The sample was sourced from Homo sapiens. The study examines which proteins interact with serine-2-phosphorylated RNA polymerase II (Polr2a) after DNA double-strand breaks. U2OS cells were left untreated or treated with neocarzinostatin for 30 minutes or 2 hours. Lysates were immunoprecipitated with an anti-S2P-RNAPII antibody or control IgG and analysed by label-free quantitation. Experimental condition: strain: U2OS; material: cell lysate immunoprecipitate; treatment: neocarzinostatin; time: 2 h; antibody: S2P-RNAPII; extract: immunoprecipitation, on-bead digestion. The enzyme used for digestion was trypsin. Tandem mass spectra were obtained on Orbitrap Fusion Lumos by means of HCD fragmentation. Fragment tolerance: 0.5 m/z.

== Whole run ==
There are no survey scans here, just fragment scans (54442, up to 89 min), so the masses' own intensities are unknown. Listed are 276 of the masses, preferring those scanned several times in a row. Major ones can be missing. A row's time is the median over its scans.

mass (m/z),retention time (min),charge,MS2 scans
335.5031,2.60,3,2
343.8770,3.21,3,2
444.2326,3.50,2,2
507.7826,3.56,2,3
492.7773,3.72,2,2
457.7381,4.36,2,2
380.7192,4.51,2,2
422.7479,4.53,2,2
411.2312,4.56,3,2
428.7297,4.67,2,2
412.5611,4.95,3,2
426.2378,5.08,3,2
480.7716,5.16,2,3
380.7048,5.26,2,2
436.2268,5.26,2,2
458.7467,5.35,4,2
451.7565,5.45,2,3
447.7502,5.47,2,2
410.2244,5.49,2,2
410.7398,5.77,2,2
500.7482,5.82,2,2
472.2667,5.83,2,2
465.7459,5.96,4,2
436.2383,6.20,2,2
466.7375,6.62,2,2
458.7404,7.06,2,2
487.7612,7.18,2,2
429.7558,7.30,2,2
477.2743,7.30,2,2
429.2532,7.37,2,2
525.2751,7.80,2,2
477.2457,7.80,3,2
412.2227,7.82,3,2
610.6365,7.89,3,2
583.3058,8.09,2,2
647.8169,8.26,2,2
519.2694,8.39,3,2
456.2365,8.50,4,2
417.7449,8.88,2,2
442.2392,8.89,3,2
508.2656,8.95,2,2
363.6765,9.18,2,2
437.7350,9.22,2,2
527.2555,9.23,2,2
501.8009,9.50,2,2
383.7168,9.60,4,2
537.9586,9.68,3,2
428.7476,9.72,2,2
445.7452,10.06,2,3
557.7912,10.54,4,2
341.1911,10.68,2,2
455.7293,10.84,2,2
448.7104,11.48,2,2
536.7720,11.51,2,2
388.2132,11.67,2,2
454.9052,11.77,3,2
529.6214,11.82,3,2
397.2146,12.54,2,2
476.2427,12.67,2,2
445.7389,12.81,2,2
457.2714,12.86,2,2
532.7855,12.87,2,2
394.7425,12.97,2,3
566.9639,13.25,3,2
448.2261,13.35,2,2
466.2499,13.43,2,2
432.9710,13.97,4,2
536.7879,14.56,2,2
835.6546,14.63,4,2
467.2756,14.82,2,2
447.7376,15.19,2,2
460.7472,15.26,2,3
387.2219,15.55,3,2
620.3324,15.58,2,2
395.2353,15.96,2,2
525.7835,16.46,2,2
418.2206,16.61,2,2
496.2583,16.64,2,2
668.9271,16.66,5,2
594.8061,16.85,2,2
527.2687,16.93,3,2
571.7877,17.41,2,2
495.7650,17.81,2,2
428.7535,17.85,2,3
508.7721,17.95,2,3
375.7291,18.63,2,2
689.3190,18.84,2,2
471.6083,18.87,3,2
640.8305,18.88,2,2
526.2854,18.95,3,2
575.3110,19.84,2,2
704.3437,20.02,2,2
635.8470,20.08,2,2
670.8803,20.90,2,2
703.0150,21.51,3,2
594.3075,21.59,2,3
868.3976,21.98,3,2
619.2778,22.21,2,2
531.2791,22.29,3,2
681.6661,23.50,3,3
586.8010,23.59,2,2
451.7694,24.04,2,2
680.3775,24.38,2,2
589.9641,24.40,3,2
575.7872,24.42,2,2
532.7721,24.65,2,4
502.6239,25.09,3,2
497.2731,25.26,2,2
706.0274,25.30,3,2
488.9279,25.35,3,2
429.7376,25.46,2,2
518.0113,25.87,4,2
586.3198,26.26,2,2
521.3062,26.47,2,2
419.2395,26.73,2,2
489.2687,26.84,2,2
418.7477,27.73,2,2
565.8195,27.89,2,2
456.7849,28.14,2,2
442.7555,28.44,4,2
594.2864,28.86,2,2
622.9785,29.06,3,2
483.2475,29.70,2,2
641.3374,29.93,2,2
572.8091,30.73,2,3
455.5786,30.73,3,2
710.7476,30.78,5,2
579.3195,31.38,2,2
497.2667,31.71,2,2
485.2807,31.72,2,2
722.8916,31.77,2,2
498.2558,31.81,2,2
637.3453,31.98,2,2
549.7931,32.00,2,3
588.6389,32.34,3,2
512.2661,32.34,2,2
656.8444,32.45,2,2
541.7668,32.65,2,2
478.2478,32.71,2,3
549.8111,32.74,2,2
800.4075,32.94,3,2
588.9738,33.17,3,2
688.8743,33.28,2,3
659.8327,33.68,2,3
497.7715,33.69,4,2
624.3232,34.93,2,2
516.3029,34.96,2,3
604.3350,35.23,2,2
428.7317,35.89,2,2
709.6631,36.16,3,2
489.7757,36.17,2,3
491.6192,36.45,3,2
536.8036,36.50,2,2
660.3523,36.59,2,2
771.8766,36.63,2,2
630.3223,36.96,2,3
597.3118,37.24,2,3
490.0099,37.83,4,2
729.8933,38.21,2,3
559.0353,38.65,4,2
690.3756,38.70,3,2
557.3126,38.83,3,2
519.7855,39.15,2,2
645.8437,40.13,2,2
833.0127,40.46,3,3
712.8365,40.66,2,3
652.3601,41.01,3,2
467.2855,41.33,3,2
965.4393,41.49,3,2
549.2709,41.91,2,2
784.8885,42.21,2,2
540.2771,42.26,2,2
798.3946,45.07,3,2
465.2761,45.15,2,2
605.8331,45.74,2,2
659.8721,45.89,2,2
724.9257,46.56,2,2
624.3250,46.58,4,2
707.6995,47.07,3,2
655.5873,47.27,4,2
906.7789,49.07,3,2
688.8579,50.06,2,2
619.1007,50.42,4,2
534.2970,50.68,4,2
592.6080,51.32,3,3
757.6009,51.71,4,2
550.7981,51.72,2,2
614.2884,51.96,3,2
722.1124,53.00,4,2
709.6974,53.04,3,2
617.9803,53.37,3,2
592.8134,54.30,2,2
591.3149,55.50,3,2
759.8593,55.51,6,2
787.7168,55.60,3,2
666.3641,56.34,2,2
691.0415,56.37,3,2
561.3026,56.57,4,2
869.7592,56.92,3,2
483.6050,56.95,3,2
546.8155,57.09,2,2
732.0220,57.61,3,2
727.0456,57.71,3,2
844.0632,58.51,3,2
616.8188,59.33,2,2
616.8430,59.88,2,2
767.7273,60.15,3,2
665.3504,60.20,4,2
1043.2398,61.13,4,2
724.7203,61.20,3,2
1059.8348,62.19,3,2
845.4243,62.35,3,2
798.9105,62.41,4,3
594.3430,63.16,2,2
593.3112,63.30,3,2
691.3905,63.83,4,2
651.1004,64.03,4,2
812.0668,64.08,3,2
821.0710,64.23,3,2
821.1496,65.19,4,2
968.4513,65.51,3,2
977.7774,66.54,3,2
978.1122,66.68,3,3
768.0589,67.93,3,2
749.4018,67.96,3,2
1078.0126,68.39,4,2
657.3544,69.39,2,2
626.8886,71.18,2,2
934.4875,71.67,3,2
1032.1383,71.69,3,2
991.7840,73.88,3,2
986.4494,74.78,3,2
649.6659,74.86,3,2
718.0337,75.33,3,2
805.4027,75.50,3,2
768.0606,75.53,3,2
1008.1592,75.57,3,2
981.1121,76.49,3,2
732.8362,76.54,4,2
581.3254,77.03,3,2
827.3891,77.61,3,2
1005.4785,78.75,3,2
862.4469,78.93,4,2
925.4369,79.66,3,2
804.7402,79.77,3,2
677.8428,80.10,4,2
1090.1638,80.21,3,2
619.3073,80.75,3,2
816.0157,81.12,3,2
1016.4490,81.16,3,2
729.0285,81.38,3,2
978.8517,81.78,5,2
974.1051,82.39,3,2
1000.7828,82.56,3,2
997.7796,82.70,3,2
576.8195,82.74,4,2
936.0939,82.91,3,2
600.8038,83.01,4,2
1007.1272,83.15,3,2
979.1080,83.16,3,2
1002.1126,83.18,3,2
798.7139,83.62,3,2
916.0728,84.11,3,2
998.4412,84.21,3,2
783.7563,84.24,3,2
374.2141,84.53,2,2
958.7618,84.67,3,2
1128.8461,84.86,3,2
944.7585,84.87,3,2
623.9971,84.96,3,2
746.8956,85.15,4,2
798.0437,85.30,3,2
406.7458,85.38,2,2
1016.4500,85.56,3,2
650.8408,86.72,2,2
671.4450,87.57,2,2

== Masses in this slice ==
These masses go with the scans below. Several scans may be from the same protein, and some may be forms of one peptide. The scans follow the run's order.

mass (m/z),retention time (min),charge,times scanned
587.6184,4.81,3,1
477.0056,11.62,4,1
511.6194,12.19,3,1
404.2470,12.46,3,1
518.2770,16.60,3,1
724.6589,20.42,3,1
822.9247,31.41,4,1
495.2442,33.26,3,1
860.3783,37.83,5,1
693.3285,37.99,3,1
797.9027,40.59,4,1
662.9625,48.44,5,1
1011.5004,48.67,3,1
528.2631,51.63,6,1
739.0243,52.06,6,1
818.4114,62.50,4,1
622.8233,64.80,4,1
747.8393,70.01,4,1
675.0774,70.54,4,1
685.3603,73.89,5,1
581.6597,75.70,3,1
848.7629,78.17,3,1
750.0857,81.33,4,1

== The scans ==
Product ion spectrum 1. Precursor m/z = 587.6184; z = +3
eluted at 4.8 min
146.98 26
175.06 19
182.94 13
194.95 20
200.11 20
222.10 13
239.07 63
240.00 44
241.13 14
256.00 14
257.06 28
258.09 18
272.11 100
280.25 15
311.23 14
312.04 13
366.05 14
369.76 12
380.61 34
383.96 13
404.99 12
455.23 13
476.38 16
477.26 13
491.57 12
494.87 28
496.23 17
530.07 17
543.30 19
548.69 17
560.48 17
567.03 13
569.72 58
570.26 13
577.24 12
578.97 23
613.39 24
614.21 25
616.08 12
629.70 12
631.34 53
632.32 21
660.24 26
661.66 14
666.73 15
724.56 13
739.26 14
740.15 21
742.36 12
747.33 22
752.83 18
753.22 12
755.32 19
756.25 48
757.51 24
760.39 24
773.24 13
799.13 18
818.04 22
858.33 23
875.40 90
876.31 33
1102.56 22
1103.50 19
Suggested sequence: QKGSEENLDEAREQK
Posterior probability: 99%
Labelled peaks:
146.98,y_1 +K
631.34,y_5
760.39,y_6 +E
380.61,y_6(2+)
875.40,y_7 +D
494.87,y_8(2+) +L
1102.56,y_9 +N
724.56,y_12(2+) +SEE
752.83,y_13(2+) +G
773.24,b_7
742.36,y_6-H2O
239.07,b_2-H2O
755.32,b_7-H2O
257.06,b_2 or y_2-H2O
632.32,y_5 13C
876.31,y_7 13C
1103.50,y_9 13C

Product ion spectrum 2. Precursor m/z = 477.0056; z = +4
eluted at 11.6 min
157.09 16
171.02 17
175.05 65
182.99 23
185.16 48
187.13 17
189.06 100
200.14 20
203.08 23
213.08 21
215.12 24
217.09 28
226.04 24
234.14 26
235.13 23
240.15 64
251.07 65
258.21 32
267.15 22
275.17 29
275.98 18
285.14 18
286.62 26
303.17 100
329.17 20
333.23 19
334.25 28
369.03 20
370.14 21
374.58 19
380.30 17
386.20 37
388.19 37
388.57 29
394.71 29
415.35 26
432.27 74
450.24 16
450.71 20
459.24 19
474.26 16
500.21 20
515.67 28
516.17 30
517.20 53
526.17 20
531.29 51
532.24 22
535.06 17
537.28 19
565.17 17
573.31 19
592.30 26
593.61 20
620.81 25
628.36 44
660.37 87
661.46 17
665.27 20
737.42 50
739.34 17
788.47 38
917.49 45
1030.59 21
Suggested sequence: IHHEMQVLEKEVEKR
Posterior probability: 99%
Labelled peaks:
175.05,y_1 +R
303.17,y_2 +K
432.27,y_3 +E
531.29,y_4 +V
660.37,y_5 +E
788.47,y_6 +K
394.71,y_6(2+)
917.49,y_7 +E
459.24,y_7(2+)
1030.59,y_8 +L
516.17,y_8(2+)
565.17,y_9(2+) +V
251.07,b_2 +IH
388.19,b_3 +H
517.20,b_4 +E
388.57,b_6(2+) +MQ
737.42,b_12(2+)
157.09,y_1-H2O
285.14,y_2-H2O
370.14,b_3-H2O
532.24,y_4 13C
661.46,y_5 13C

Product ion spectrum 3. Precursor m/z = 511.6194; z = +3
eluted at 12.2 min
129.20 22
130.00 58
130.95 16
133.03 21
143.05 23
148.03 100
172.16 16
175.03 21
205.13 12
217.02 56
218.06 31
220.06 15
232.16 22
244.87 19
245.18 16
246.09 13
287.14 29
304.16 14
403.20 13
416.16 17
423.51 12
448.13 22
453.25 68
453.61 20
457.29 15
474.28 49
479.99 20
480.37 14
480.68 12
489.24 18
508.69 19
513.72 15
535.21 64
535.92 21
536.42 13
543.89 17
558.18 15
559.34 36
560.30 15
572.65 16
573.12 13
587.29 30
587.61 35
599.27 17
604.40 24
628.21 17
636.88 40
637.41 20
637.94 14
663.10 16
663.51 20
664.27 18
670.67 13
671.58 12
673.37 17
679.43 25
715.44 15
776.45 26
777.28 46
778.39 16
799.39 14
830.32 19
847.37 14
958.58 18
Suggested sequence: FRVAIKDKQEGIE
Posterior probability: 99%
Labelled peaks:
148.03,y_1 +E
304.16,b_2 +FR
403.20,b_3 +V
474.28,b_4 +A
587.29,b_5 +I
715.44,b_6 +K
958.58,b_8 +DK
479.99,b_8(2+)
543.89,b_9(2+) +Q
636.88,b_11(2+) +EG
558.18,y_5-NH3
287.14,b_2-NH3

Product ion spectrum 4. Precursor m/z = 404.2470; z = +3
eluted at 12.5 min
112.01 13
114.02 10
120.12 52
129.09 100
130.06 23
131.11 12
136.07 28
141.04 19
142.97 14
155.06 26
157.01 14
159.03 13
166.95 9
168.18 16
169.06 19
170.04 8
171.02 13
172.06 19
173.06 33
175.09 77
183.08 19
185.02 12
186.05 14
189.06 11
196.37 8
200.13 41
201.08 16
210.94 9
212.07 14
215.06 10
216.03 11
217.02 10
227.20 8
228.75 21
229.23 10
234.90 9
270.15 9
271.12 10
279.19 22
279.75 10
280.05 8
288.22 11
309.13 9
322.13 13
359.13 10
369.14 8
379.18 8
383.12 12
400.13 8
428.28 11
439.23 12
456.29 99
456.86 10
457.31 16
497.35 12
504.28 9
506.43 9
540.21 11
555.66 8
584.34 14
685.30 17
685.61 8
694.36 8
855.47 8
Suggested sequence: AKVK(+114.04)VDPALR
Posterior probability: 90%
Labelled peaks:
175.09,y_1 +R
288.22,y_2 +L
359.13,y_3 +A
456.29,y_4 +P
228.75,y_4(2+)
456.86,y_7(2+) +K(+114.04)VD
506.43,y_8(2+) +V
200.13,b_2 +AK
270.15,y_2-H2O
439.23,y_4-NH3
183.08,b_2-NH3
172.06,a_2

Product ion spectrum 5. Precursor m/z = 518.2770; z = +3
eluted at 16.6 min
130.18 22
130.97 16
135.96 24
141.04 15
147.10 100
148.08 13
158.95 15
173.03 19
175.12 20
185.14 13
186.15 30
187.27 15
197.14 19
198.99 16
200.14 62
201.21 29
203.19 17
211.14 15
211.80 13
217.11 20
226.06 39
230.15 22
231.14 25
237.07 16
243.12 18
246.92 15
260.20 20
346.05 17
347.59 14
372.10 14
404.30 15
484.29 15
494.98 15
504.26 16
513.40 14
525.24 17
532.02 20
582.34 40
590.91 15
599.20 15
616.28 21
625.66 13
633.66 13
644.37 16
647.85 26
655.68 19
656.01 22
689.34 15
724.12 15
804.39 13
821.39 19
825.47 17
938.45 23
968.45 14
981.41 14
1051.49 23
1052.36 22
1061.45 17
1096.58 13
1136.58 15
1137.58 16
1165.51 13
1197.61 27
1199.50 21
Suggested sequence: KNITEYC(+57.02)RDLIK
Posterior probability: 99%
Labelled peaks:
147.10,y_1 +K
260.20,y_2 +I
644.37,y_5 +RDL
804.39,y_6 +C(+57.02)
484.29,y_7(2+) +Y
1096.58,y_8 +E
1197.61,y_9 +T
599.20,y_9(2+)
656.01,y_10(2+) +I
243.12,b_2 +KN
226.06,b_2-NH3
135.96,imm Y

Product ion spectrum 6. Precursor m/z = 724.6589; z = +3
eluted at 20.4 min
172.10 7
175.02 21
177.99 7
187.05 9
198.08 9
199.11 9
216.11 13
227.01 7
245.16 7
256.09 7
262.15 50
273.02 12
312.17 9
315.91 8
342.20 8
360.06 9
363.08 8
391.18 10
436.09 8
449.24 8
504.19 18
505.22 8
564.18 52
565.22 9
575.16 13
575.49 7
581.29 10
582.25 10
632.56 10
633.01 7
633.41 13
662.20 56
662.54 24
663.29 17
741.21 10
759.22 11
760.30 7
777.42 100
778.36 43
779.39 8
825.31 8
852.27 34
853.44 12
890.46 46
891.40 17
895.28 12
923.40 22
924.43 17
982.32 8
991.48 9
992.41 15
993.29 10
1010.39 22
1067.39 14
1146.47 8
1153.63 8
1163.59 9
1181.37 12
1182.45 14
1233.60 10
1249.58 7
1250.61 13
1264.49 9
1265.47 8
Suggested sequence: RYEDC(+57.02)QASGNTLDSALESR
Posterior probability: 99%
Labelled peaks:
175.02,y_1 +R
262.15,y_2 +S
391.18,y_3 +E
504.19,y_4 +L
575.16,y_5 +A
662.20,y_6 +S
777.42,y_7 +D
890.46,y_8 +L
991.48,y_9 +T
1249.58,y_12 +SGN
449.24,b_3 +RYE
564.18,b_4 +D
852.27,b_6 +C(+57.02)Q
923.40,b_7 +A
1010.39,b_8 +S
1067.39,b_9 +G
1181.37,b_10 +N
245.16,y_2-NH3
992.41,b_8-H2O
1264.49,b_11-H2O
982.32,a_8
505.22,y_4 13C
565.22,b_4 13C
778.36,y_7 13C
853.44,b_6 13C
993.29,b_8-H2O 13C

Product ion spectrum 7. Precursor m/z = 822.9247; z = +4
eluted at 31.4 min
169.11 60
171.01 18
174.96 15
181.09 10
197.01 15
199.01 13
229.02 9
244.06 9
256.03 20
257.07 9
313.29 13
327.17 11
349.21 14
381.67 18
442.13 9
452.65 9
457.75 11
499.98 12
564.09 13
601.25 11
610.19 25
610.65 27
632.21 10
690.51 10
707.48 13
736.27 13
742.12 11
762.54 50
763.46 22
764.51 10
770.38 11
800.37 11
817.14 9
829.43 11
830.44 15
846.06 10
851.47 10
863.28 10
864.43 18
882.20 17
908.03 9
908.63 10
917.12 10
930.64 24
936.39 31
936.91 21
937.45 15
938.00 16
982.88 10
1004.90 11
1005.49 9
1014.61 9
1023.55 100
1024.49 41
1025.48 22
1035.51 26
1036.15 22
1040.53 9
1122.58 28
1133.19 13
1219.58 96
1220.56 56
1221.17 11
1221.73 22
Suggested sequence: KKVSGTLDTPEKTVDSQGPTPVC(+57.02)TPTFLER
Posterior probability: 99%
Labelled peaks:
762.54,y_6
1023.55,y_8 +C(+57.02)T
1122.58,y_9 +V
1219.58,y_10 +P
610.65,y_10(2+)
829.43,b_8
930.64,b_9 +T
800.37,b_15(2+)
908.03,b_17(2+) +SQ
936.39,b_18(2+) +G
1035.51,b_20(2+) +PT
1005.49,y_8-H2O
763.46,y_6 13C
1024.49,y_8 13C
1220.56,y_10 13C

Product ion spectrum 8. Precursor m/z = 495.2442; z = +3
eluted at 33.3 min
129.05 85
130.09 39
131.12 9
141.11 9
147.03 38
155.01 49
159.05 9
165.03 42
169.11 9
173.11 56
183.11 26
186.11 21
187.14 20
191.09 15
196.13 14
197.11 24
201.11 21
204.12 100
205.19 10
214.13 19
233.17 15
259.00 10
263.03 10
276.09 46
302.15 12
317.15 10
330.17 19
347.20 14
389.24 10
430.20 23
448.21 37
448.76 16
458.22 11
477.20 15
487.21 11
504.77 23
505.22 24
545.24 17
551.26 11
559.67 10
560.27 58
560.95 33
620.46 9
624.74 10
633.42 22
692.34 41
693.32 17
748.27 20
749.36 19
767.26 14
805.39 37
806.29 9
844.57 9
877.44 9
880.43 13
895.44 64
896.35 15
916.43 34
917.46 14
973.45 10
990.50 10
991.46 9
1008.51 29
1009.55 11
Suggested sequence: EAFQLFDRTGDGK
Posterior probability: 99%
Labelled peaks:
147.03,y_1 +K
204.12,y_2 +G
477.20,y_5 +TGD
317.15,y_6(2+) +R
748.27,y_7 +D
895.44,y_8 +F
448.21,y_8(2+)
1008.51,y_9 +L
505.22,y_9(2+)
201.11,b_2 +EA
129.05,y_1-H2O
186.11,y_2-H2O
302.15,y_3-NH3
877.44,y_8-H2O
183.11,b_2-H2O
330.17,b_3-H2O
458.22,b_4-H2O
173.11,a_2
633.42,y_6 or y_11-H2O(2+)
990.50,y_9-H2O or b_8-NH3
896.35,y_8 13C
1009.55,y_9 13C

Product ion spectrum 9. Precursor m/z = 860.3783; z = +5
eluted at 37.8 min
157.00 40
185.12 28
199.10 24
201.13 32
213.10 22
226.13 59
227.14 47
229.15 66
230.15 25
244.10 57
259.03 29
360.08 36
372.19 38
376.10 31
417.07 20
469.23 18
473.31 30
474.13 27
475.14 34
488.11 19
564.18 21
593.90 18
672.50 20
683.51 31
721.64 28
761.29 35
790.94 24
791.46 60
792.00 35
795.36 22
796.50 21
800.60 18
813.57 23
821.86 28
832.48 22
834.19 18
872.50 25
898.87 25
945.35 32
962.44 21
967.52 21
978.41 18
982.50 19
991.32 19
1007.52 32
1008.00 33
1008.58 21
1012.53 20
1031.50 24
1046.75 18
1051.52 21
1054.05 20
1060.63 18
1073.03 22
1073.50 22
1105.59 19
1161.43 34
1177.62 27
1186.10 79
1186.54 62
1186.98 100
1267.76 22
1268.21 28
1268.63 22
Suggested sequence: ALEETEEDNEEDPMMYPEMELESDKENKEQSQPKPK via the M+1 peak
Posterior probability: 85%
Other possibilities: none of these, probability 15%
Labelled peaks:
244.10,y_2 +PK
372.19,y_3 +K
469.23,y_4 +P
1007.52,y_17(2+)
1073.50,y_18(2+) +M
1186.10,y_20(2+) +PE
791.46,y_20(3+)
1267.76,y_21(2+) +Y
1046.75,y_26(3+)
185.12,b_2 +AL
1031.50,b_9
226.13,y_2-H2O
795.36,y_7-NH3
1051.52,y_9-H2O
157.00,a_2

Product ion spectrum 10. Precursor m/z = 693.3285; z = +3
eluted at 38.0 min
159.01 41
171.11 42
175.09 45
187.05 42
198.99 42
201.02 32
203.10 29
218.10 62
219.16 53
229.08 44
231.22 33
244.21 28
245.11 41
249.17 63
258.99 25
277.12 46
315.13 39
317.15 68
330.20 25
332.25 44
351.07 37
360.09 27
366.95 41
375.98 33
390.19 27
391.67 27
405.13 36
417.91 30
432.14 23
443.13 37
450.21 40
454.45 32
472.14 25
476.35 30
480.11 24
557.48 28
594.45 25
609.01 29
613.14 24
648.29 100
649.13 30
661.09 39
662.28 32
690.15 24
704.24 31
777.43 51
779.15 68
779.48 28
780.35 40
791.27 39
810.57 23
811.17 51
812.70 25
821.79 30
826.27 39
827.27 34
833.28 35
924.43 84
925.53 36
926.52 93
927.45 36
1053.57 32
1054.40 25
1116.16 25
Suggested sequence: TGNSKGYAFVEFESEDVAK
Posterior probability: 99%
Labelled peaks:
218.10,y_2 +AK
317.15,y_3 +V
432.14,y_4 +D
648.29,y_6 +SE
777.43,y_7 +E
924.43,y_8 +F
1053.57,y_9 +E
159.01,b_2 +TG
360.09,b_4 +NS
779.48,b_8
390.19,b_8(2+)
245.11,a_3
649.13,y_6 13C
925.53,y_8 13C
1054.40,y_9 13C

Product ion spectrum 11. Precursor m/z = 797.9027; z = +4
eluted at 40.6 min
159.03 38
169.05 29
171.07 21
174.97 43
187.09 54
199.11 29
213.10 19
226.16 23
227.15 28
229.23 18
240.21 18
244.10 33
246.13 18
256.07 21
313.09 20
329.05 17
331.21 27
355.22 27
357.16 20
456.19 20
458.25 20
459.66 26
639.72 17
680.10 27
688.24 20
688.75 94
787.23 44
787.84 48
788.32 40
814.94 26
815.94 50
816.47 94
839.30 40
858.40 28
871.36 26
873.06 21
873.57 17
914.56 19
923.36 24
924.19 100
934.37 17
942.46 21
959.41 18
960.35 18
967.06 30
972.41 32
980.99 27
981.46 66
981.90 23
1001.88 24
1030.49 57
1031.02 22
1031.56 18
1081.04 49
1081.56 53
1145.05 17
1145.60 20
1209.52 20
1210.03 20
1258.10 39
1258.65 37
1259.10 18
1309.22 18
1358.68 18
Suggested sequence: VSGTLDTPEKTVDSQGPTPVC(+57.02)TPTFLERR
Posterior probability: 99%
Labelled peaks:
174.97,y_1 +R
331.21,y_2 +R
639.72,y_10(2+)
815.94,y_14(2+)
923.36,y_16(2+) +SQ
981.46,y_17(2+) +D
1030.49,y_18(2+) +V
1081.04,y_19(2+) +T
1145.05,y_20(2+) +K
1209.52,y_21(2+) +E
1258.10,y_22(2+) +P
839.30,y_22(3+)
873.06,y_23(3+) +T
187.09,b_2 +VS
244.10,b_3 +G
458.25,b_5 +TL
1358.68,y_11-NH3
914.56,y_16-H2O(2+)
169.05,b_2-H2O
226.16,b_3-H2O
159.03,a_2

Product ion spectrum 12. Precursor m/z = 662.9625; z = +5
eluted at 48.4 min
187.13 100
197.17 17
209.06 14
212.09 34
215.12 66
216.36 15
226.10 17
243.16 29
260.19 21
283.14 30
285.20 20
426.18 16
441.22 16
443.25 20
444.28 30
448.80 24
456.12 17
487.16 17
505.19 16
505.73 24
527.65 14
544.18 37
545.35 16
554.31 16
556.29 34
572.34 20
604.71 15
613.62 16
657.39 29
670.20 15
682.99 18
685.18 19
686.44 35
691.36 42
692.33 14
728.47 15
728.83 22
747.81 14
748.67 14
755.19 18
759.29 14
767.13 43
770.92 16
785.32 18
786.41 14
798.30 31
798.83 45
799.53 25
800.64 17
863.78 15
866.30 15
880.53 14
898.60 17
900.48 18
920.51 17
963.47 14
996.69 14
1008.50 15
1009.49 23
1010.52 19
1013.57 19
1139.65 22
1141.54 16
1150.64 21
Suggested sequence: ITINKDTKVPNAC(+57.02)LFTINKEDHTLGNIIK
Posterior probability: 99%
Labelled peaks:
260.19,y_2 +IK
487.16,y_4 +NI
544.18,y_5 +G
657.39,y_6 +L
1010.52,y_9 +DHT
505.73,y_9(2+)
1139.65,y_10 +E
691.36,y_12(2+) +NK
798.83,y_14(2+) +TI
1008.50,y_17(2+) +C(+57.02)LF
767.13,y_20(3+) +PNA
215.12,b_2 +IT
1013.57,b_9
556.29,b_10(2+) +P
243.16,y_2-NH3
187.13,a_2
545.35,y_5 13C

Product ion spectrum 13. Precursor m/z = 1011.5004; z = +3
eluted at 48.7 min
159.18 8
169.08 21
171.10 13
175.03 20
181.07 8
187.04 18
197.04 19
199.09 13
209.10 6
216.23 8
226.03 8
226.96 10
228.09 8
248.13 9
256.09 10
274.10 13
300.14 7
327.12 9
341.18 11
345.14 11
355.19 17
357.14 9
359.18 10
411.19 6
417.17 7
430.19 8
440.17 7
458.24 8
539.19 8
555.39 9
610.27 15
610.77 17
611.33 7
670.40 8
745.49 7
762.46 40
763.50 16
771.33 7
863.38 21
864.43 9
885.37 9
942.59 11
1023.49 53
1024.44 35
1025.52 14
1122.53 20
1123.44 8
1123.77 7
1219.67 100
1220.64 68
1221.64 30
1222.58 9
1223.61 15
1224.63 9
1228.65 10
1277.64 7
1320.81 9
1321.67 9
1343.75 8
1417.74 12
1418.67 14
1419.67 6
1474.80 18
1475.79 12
Against scan 11, this peptide measures about 156.10 Da lighter. The peaks in common include scan 11's b_2, b_5 and y_1.
Suggested sequence: VSGTLDTPEKTVDSQGPTPVC(+57.02)TPTFLER
Posterior probability: 99%
Labelled peaks:
175.03,y_1 +R
417.17,y_3 +LE
209.10,y_3(2+)
762.46,y_6 +PTF
863.38,y_7 +T
1023.49,y_8 +C(+57.02)
1122.53,y_9 +V
1219.67,y_10 +P
610.27,y_10(2+)
1320.81,y_11 +T
1417.74,y_12 +P
1474.80,y_13 +G
187.04,b_2 +VS
345.14,b_4 +GT
458.24,b_5 +L
771.33,b_8 +DTP
1228.65,b_12
1343.75,b_13 +D
745.49,y_6-NH3
169.08,b_2-H2O
226.03,b_3-H2O
327.12,b_4-H2O
440.17,b_5-H2O
555.39,b_6-H2O
159.18,a_2
216.23,a_3
430.19,a_5
763.50,y_6 13C
864.43,y_7 13C
1024.44,y_8 13C
1123.44,y_9 13C
1220.64,y_10 13C
1321.67,y_11 13C
1475.79,y_13 13C

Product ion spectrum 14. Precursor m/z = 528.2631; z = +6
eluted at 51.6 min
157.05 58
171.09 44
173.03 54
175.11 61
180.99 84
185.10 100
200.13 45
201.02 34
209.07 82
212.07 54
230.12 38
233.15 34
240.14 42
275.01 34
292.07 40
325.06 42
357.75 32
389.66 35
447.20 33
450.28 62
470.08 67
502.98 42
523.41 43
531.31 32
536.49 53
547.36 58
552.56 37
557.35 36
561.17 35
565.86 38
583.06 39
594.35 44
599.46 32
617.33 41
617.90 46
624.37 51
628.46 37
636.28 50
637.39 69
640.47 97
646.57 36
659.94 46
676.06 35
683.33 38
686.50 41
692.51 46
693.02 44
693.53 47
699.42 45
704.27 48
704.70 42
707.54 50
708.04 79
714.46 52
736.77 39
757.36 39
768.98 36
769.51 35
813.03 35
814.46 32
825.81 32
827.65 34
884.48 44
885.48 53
Suggested sequence: YQDDNSLAHPNLFIEKADAEEKWFKR
Posterior probability: 99%
Labelled peaks:
175.11,y_1 +R
450.28,y_3 +FK
825.81,y_13(2+)
292.07,b_2 +YQ
636.28,y_4 or b_5

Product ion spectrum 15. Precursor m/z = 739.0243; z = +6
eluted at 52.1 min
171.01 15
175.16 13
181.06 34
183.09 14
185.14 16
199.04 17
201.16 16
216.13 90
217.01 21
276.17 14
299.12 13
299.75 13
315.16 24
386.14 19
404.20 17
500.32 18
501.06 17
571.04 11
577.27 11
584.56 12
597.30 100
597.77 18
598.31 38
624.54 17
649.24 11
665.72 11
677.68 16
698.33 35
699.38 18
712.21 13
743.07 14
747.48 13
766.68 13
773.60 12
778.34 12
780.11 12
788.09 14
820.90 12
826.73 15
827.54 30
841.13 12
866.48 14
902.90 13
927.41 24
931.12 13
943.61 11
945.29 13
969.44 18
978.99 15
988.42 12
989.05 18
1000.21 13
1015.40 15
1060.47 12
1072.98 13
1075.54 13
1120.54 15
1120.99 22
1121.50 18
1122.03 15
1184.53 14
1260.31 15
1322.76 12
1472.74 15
Suggested sequence: SQVAELNDDDKDDEIVFKQPISC(+57.02)VKEEIQETQTPTHSR
Posterior probability: 90%
Labelled peaks:
175.16,y_1 +R
500.32,y_4 +THS
597.30,y_5 +P
299.12,y_5(2+)
698.33,y_6 +T
927.41,y_8 +TQ
1184.53,y_10 +QE
778.34,y_13(2+) +EEI
1120.99,y_19(2+)
747.48,y_19(3+)
216.13,b_2 +SQ
315.16,b_3 +V
386.14,b_4 +A
665.72,b_12(2+)
788.09,b_14(2+) +DE
199.04,b_2-NH3
699.38,y_6 13C

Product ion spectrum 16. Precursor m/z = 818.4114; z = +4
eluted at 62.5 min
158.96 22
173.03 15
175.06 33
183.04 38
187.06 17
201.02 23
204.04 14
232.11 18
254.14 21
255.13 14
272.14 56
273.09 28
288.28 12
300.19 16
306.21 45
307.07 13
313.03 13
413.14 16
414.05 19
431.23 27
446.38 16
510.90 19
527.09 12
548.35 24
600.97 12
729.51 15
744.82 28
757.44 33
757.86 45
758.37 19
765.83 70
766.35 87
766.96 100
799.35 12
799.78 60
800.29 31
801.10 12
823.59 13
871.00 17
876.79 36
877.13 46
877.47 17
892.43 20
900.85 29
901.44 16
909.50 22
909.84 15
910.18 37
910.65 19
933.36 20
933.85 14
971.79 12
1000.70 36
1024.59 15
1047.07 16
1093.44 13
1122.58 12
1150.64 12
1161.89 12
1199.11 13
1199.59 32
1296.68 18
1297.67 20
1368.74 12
Suggested sequence: ISASNAVC(+57.02)APLTWVPGDPRRPYPTDLEMR via the M+1 peak
Posterior probability: 98%
Labelled peaks:
175.06,y_1 +R
306.21,y_2 +M
548.35,y_4 +LE
431.23,y_7(2+) +PTD
1024.59,y_8 +Y
765.83,y_12(2+)
900.85,y_15(2+) +PGD
600.97,y_15(3+)
1093.44,y_18(2+) +TWV
729.51,y_18(3+)
799.78,y_20(3+) +PL
876.79,y_22(3+) +C(+57.02)A
933.36,y_24(3+) +AV
201.02,b_2 +IS
272.14,b_3 +A
183.04,b_2-H2O
254.14,b_3-H2O
910.18,b_18-H2O(2+)
173.03,a_2
158.96,imm W

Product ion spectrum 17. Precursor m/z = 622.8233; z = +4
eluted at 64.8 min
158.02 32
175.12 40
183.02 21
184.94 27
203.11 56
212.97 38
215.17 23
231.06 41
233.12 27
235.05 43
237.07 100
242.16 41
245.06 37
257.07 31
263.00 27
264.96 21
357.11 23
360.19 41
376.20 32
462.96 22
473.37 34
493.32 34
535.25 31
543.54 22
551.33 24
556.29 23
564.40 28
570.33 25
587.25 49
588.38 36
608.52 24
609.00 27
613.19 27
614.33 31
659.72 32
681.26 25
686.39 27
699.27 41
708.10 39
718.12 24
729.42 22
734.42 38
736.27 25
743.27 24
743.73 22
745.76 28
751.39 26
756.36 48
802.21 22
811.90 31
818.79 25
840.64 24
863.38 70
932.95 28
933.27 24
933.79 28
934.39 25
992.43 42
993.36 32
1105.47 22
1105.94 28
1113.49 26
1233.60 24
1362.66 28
Suggested sequence: ETYTEDFIKKQIEEFNIGKR
Posterior probability: 99%
Labelled peaks:
175.12,y_1 +R
360.19,y_3 +GK
473.37,y_4 +I
587.25,y_5 +N
734.42,y_6 +F
863.38,y_7 +E
992.43,y_8 +E
1105.47,y_9 +I
1233.60,y_10 +Q
681.26,y_11(2+) +K
745.76,y_12(2+) +K
802.21,y_13(2+) +I
535.25,y_13(3+)
932.95,y_15(2+) +DF
699.27,y_17(3+) +TE
231.06,b_2 +ET
564.40,b_9(2+)
729.42,b_18(3+)
570.33,y_5-NH3
608.52,y_10-H2O(2+)
203.11,a_2
993.36,y_8 13C

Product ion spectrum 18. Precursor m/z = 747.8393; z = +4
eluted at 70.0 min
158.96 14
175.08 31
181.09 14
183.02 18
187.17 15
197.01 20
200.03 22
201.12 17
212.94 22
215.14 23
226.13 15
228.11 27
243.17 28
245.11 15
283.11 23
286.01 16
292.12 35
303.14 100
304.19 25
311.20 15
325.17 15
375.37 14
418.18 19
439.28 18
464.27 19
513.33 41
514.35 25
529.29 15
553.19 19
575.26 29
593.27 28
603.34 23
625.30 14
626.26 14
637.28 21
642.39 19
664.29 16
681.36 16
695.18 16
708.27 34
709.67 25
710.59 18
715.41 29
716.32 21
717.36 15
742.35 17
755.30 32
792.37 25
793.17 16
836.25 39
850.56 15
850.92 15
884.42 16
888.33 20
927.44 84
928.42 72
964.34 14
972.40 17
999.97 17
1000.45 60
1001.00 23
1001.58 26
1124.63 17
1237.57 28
Suggested sequence: none found

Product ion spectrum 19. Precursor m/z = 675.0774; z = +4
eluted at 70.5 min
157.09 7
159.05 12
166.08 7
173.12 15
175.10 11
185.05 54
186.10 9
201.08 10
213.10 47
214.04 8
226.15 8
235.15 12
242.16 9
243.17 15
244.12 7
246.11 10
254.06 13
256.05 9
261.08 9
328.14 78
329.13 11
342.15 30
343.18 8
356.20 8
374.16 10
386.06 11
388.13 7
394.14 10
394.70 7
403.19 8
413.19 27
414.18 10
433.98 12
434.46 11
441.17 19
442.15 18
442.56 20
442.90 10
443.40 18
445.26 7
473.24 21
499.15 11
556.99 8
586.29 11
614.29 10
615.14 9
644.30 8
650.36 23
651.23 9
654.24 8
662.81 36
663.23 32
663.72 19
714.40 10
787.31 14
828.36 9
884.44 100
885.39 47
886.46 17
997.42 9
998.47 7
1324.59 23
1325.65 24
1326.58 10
Suggested sequence: VIEMIQNC(+57.02)LASLPDDLPHSEAGMR via the M+1 peak
Posterior probability: 99%
Labelled peaks:
175.10,y_1 +R
650.36,y_6
787.31,y_7 +H
394.14,y_7(2+)
884.44,y_8 +P
997.42,y_9 +L
556.99,y_10(2+) +D
614.29,y_11(2+) +D
1324.59,y_12 +P
662.81,y_12(2+)
213.10,b_2 +VI
342.15,b_3 +E
473.24,b_4 +M
586.29,b_5 +I
714.40,b_6 +Q
828.36,b_7 +N
157.09,y_1-H2O
185.05,a_2
445.26,a_4
442.56,y_12(3+) or y_8(2+)
651.23,y_6 13C
885.39,y_8 13C
998.47,y_9 13C

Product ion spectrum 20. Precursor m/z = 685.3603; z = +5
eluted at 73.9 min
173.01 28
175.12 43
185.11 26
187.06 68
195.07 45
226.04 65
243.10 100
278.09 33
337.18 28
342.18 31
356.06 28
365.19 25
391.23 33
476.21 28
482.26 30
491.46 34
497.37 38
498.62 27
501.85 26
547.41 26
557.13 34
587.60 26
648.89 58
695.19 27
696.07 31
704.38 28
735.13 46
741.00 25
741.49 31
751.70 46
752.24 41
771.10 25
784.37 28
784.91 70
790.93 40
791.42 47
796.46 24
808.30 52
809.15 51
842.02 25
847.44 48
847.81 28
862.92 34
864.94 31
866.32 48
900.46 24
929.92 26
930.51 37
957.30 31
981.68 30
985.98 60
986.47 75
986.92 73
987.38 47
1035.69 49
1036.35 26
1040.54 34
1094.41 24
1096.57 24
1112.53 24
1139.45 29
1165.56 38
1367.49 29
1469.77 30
Suggested sequence: NQKLLQAGEENQVLELLIHRDGEFQELMK
Posterior probability: 99%
Labelled peaks:
278.09,y_2 +MK
391.23,y_3 +L
981.68,y_8
1096.57,y_9 +D
695.19,y_11(2+) +HR
864.94,y_14(2+) +LLI
929.92,y_15(2+) +E
986.47,y_16(2+) +L
1035.69,y_17(2+) +V
900.46,y_23(3+)
243.10,b_2 +NQ
796.46,b_7
847.81,b_15(2+)
1094.41,b_10-NH3

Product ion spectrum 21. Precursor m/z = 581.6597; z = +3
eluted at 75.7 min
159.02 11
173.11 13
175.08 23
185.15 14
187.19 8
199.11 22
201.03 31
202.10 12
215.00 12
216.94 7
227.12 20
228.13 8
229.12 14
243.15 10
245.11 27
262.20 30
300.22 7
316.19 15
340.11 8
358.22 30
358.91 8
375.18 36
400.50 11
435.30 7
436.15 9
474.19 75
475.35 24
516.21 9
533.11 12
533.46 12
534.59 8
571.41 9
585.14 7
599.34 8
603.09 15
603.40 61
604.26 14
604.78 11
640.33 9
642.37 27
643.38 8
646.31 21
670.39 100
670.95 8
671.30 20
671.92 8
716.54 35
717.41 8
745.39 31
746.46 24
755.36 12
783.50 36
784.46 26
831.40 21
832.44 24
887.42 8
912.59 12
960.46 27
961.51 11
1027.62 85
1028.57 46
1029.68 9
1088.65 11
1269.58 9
Suggested sequence: ERLLSALEDLEVLSR
Posterior probability: 99%
Labelled peaks:
175.08,y_1 +R
262.20,y_2 +S
375.18,y_3 +L
474.19,y_4 +V
603.40,y_5 +E
716.54,y_6 +L
358.91,y_6(2+)
831.40,y_7 +D
960.46,y_8 +E
599.34,b_5
300.22,b_5(2+)
670.39,b_6 +A
783.50,b_7 +L
912.59,b_8 +E
1027.62,b_9 +D
1269.58,b_11 +LE
245.11,y_2-NH3
642.37,a_6
475.35,y_4 13C
604.26,y_5 13C
717.41,y_6 13C
961.51,y_8 13C
1028.57,b_9 13C

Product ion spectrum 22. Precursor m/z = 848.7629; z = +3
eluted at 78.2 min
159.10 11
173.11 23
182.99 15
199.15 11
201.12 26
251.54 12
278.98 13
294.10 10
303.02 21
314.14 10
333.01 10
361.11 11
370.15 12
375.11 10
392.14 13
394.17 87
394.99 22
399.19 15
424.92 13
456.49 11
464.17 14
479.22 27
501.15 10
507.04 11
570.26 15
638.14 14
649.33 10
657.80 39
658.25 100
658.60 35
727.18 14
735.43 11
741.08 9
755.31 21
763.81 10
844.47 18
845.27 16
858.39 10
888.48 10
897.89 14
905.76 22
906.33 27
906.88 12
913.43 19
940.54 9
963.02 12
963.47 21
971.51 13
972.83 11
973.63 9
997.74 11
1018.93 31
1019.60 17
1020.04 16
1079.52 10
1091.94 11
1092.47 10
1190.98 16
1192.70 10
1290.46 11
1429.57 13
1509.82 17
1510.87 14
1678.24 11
Suggested sequence: YDDILINGLPDWRQPVFYYR via the M+1 peak
Posterior probability: 70%
Other possibilities: YDDILIN(+0.98)GLPDWRQPVFYYR, probability 30%
Labelled peaks, taking the likeliest candidate:
501.15,y_3 +YYR
844.47,y_6 +PVF
658.25,y_9(2+) +WRQ
1429.57,y_10 +D
763.81,y_11(2+) +P
906.33,y_14(2+) +NGL
1018.93,y_16(2+) +LI
1190.98,y_19(2+) +DDI
278.98,b_2 +YD
394.17,b_3 +D
507.04,b_4 +I
479.22,a_4
159.10,imm W
394.99,b_3 13C

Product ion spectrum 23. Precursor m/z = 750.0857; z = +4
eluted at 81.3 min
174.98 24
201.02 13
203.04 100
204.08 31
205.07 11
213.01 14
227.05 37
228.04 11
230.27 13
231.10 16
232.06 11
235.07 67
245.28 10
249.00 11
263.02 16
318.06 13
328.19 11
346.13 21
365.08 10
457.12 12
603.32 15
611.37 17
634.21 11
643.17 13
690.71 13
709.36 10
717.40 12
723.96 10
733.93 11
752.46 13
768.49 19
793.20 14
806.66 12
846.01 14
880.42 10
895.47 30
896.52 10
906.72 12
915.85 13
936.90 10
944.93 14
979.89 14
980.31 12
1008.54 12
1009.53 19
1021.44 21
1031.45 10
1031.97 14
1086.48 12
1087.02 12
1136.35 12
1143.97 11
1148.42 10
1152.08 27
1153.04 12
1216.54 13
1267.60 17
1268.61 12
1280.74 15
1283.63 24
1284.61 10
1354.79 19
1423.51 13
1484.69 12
Compared with scan 8, the neutral mass is about 1513.60 Da heavier. Recurring here: scan 8's y_2, y_8 and y_9.
Suggested sequence: (+42.01)-C(+57.02)DFTEDQTAEFKEAFQLFDRTGDGK
Posterior probability: 99%
Labelled peaks:
204.08,y_2 +GK
895.47,y_8
1008.54,y_9 +L
1283.63,y_11 +FQ
1354.79,y_12 +A
806.66,y_14(2+) +KE
880.42,y_15(2+) +F
944.93,y_16(2+) +E
979.89,y_17(2+) +A
1152.08,y_20(2+) +DQT
768.49,y_20(3+)
1216.54,y_21(2+) +E
203.04,b_1 +(+42.01)-C(+57.02)
318.06,b_2 +D
174.98,a_1
1021.44,b_8-H2O or y_18-H2O(2+)
896.52,y_8 13C
1284.61,y_11 13C

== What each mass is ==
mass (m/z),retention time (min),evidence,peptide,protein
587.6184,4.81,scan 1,QKGSEENLDEAREQK,ADD1
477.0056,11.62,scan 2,IHHEMQVLEKEVEKR,MED4
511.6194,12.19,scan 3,FRVAIKDKQEGIE,POLR2J
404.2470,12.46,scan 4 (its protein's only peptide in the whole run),AKVK(+114.04)VDPALR,ITGA9 (rests on one peptide)
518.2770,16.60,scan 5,KNITEYC(+57.02)RDLIK,RECQL
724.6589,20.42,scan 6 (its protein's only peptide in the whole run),RYEDC(+57.02)QASGNTLDSALESR,ZNF711 (rests on one peptide)
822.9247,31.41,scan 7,KKVSGTLDTPEKTVDSQGPTPVC(+57.02)TPTFLER,NIFK
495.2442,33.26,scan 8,EAFQLFDRTGDGK,MYL6
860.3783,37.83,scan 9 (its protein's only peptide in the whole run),ALEETEEDNEEDPMMYPEMELESDKENKEQSQPKPK via the M+1 peak,GJC1 (rests on one peptide)
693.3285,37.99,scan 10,TGNSKGYAFVEFESEDVAK,NIFK
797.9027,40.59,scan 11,VSGTLDTPEKTVDSQGPTPVC(+57.02)TPTFLERR,NIFK
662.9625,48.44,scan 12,ITINKDTKVPNAC(+57.02)LFTINKEDHTLGNIIK,POLR2J (or a close relative)
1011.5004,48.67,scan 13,VSGTLDTPEKTVDSQGPTPVC(+57.02)TPTFLER,NIFK
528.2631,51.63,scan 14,YQDDNSLAHPNLFIEKADAEEKWFKR,RSRC1
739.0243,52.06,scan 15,SQVAELNDDDKDDEIVFKQPISC(+57.02)VKEEIQETQTPTHSR,NIFK
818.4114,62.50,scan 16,ISASNAVC(+57.02)APLTWVPGDPRRPYPTDLEMR via the M+1 peak,MED4
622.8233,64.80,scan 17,ETYTEDFIKKQIEEFNIGKR,MRPS9
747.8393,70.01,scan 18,not assigned,-
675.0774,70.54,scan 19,VIEMIQNC(+57.02)LASLPDDLPHSEAGMR via the M+1 peak,MED7
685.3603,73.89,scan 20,NQKLLQAGEENQVLELLIHRDGEFQELMK,MED4
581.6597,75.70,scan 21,ERLLSALEDLEVLSR,MED4
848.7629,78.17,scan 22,YDDILINGLPDWRQPVFYYR via the M+1 peak (uncertain),DNAJC1
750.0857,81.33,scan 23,(+42.01)-C(+57.02)DFTEDQTAEFKEAFQLFDRTGDGK,MYL6

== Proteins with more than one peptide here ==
- Scans 2, 16, 20 and 21: 4 peptides of Mediator of RNA polymerase II transcription subunit 4 (MED4, Q9NPJ6). These scans cover residues 28-42, 53-81, 89-103 and 155-183 of its 270 residues.
- Scans 3 and 12: 2 peptides of DNA-directed RNA polymerase II subunit RPB11-a (POLR2J, P52435). These scans cover residues 19-47 and 105-117 of its 117 residues. 1 of the peptides could also come from a close relative.
- Scans 7, 10, 11, 13 and 15: 5 peptides of MKI67 FHA domain-interacting nucleolar phosphoprotein (NIFK, Q9BYG3). These scans cover residues 82-100, 215-245 and 247-284 of its 293 residues.
- Scans 8 and 23: 2 peptides of Myosin light polypeptide 6 (MYL6, P60660). These scans cover residues 2-26 of its 151 residues.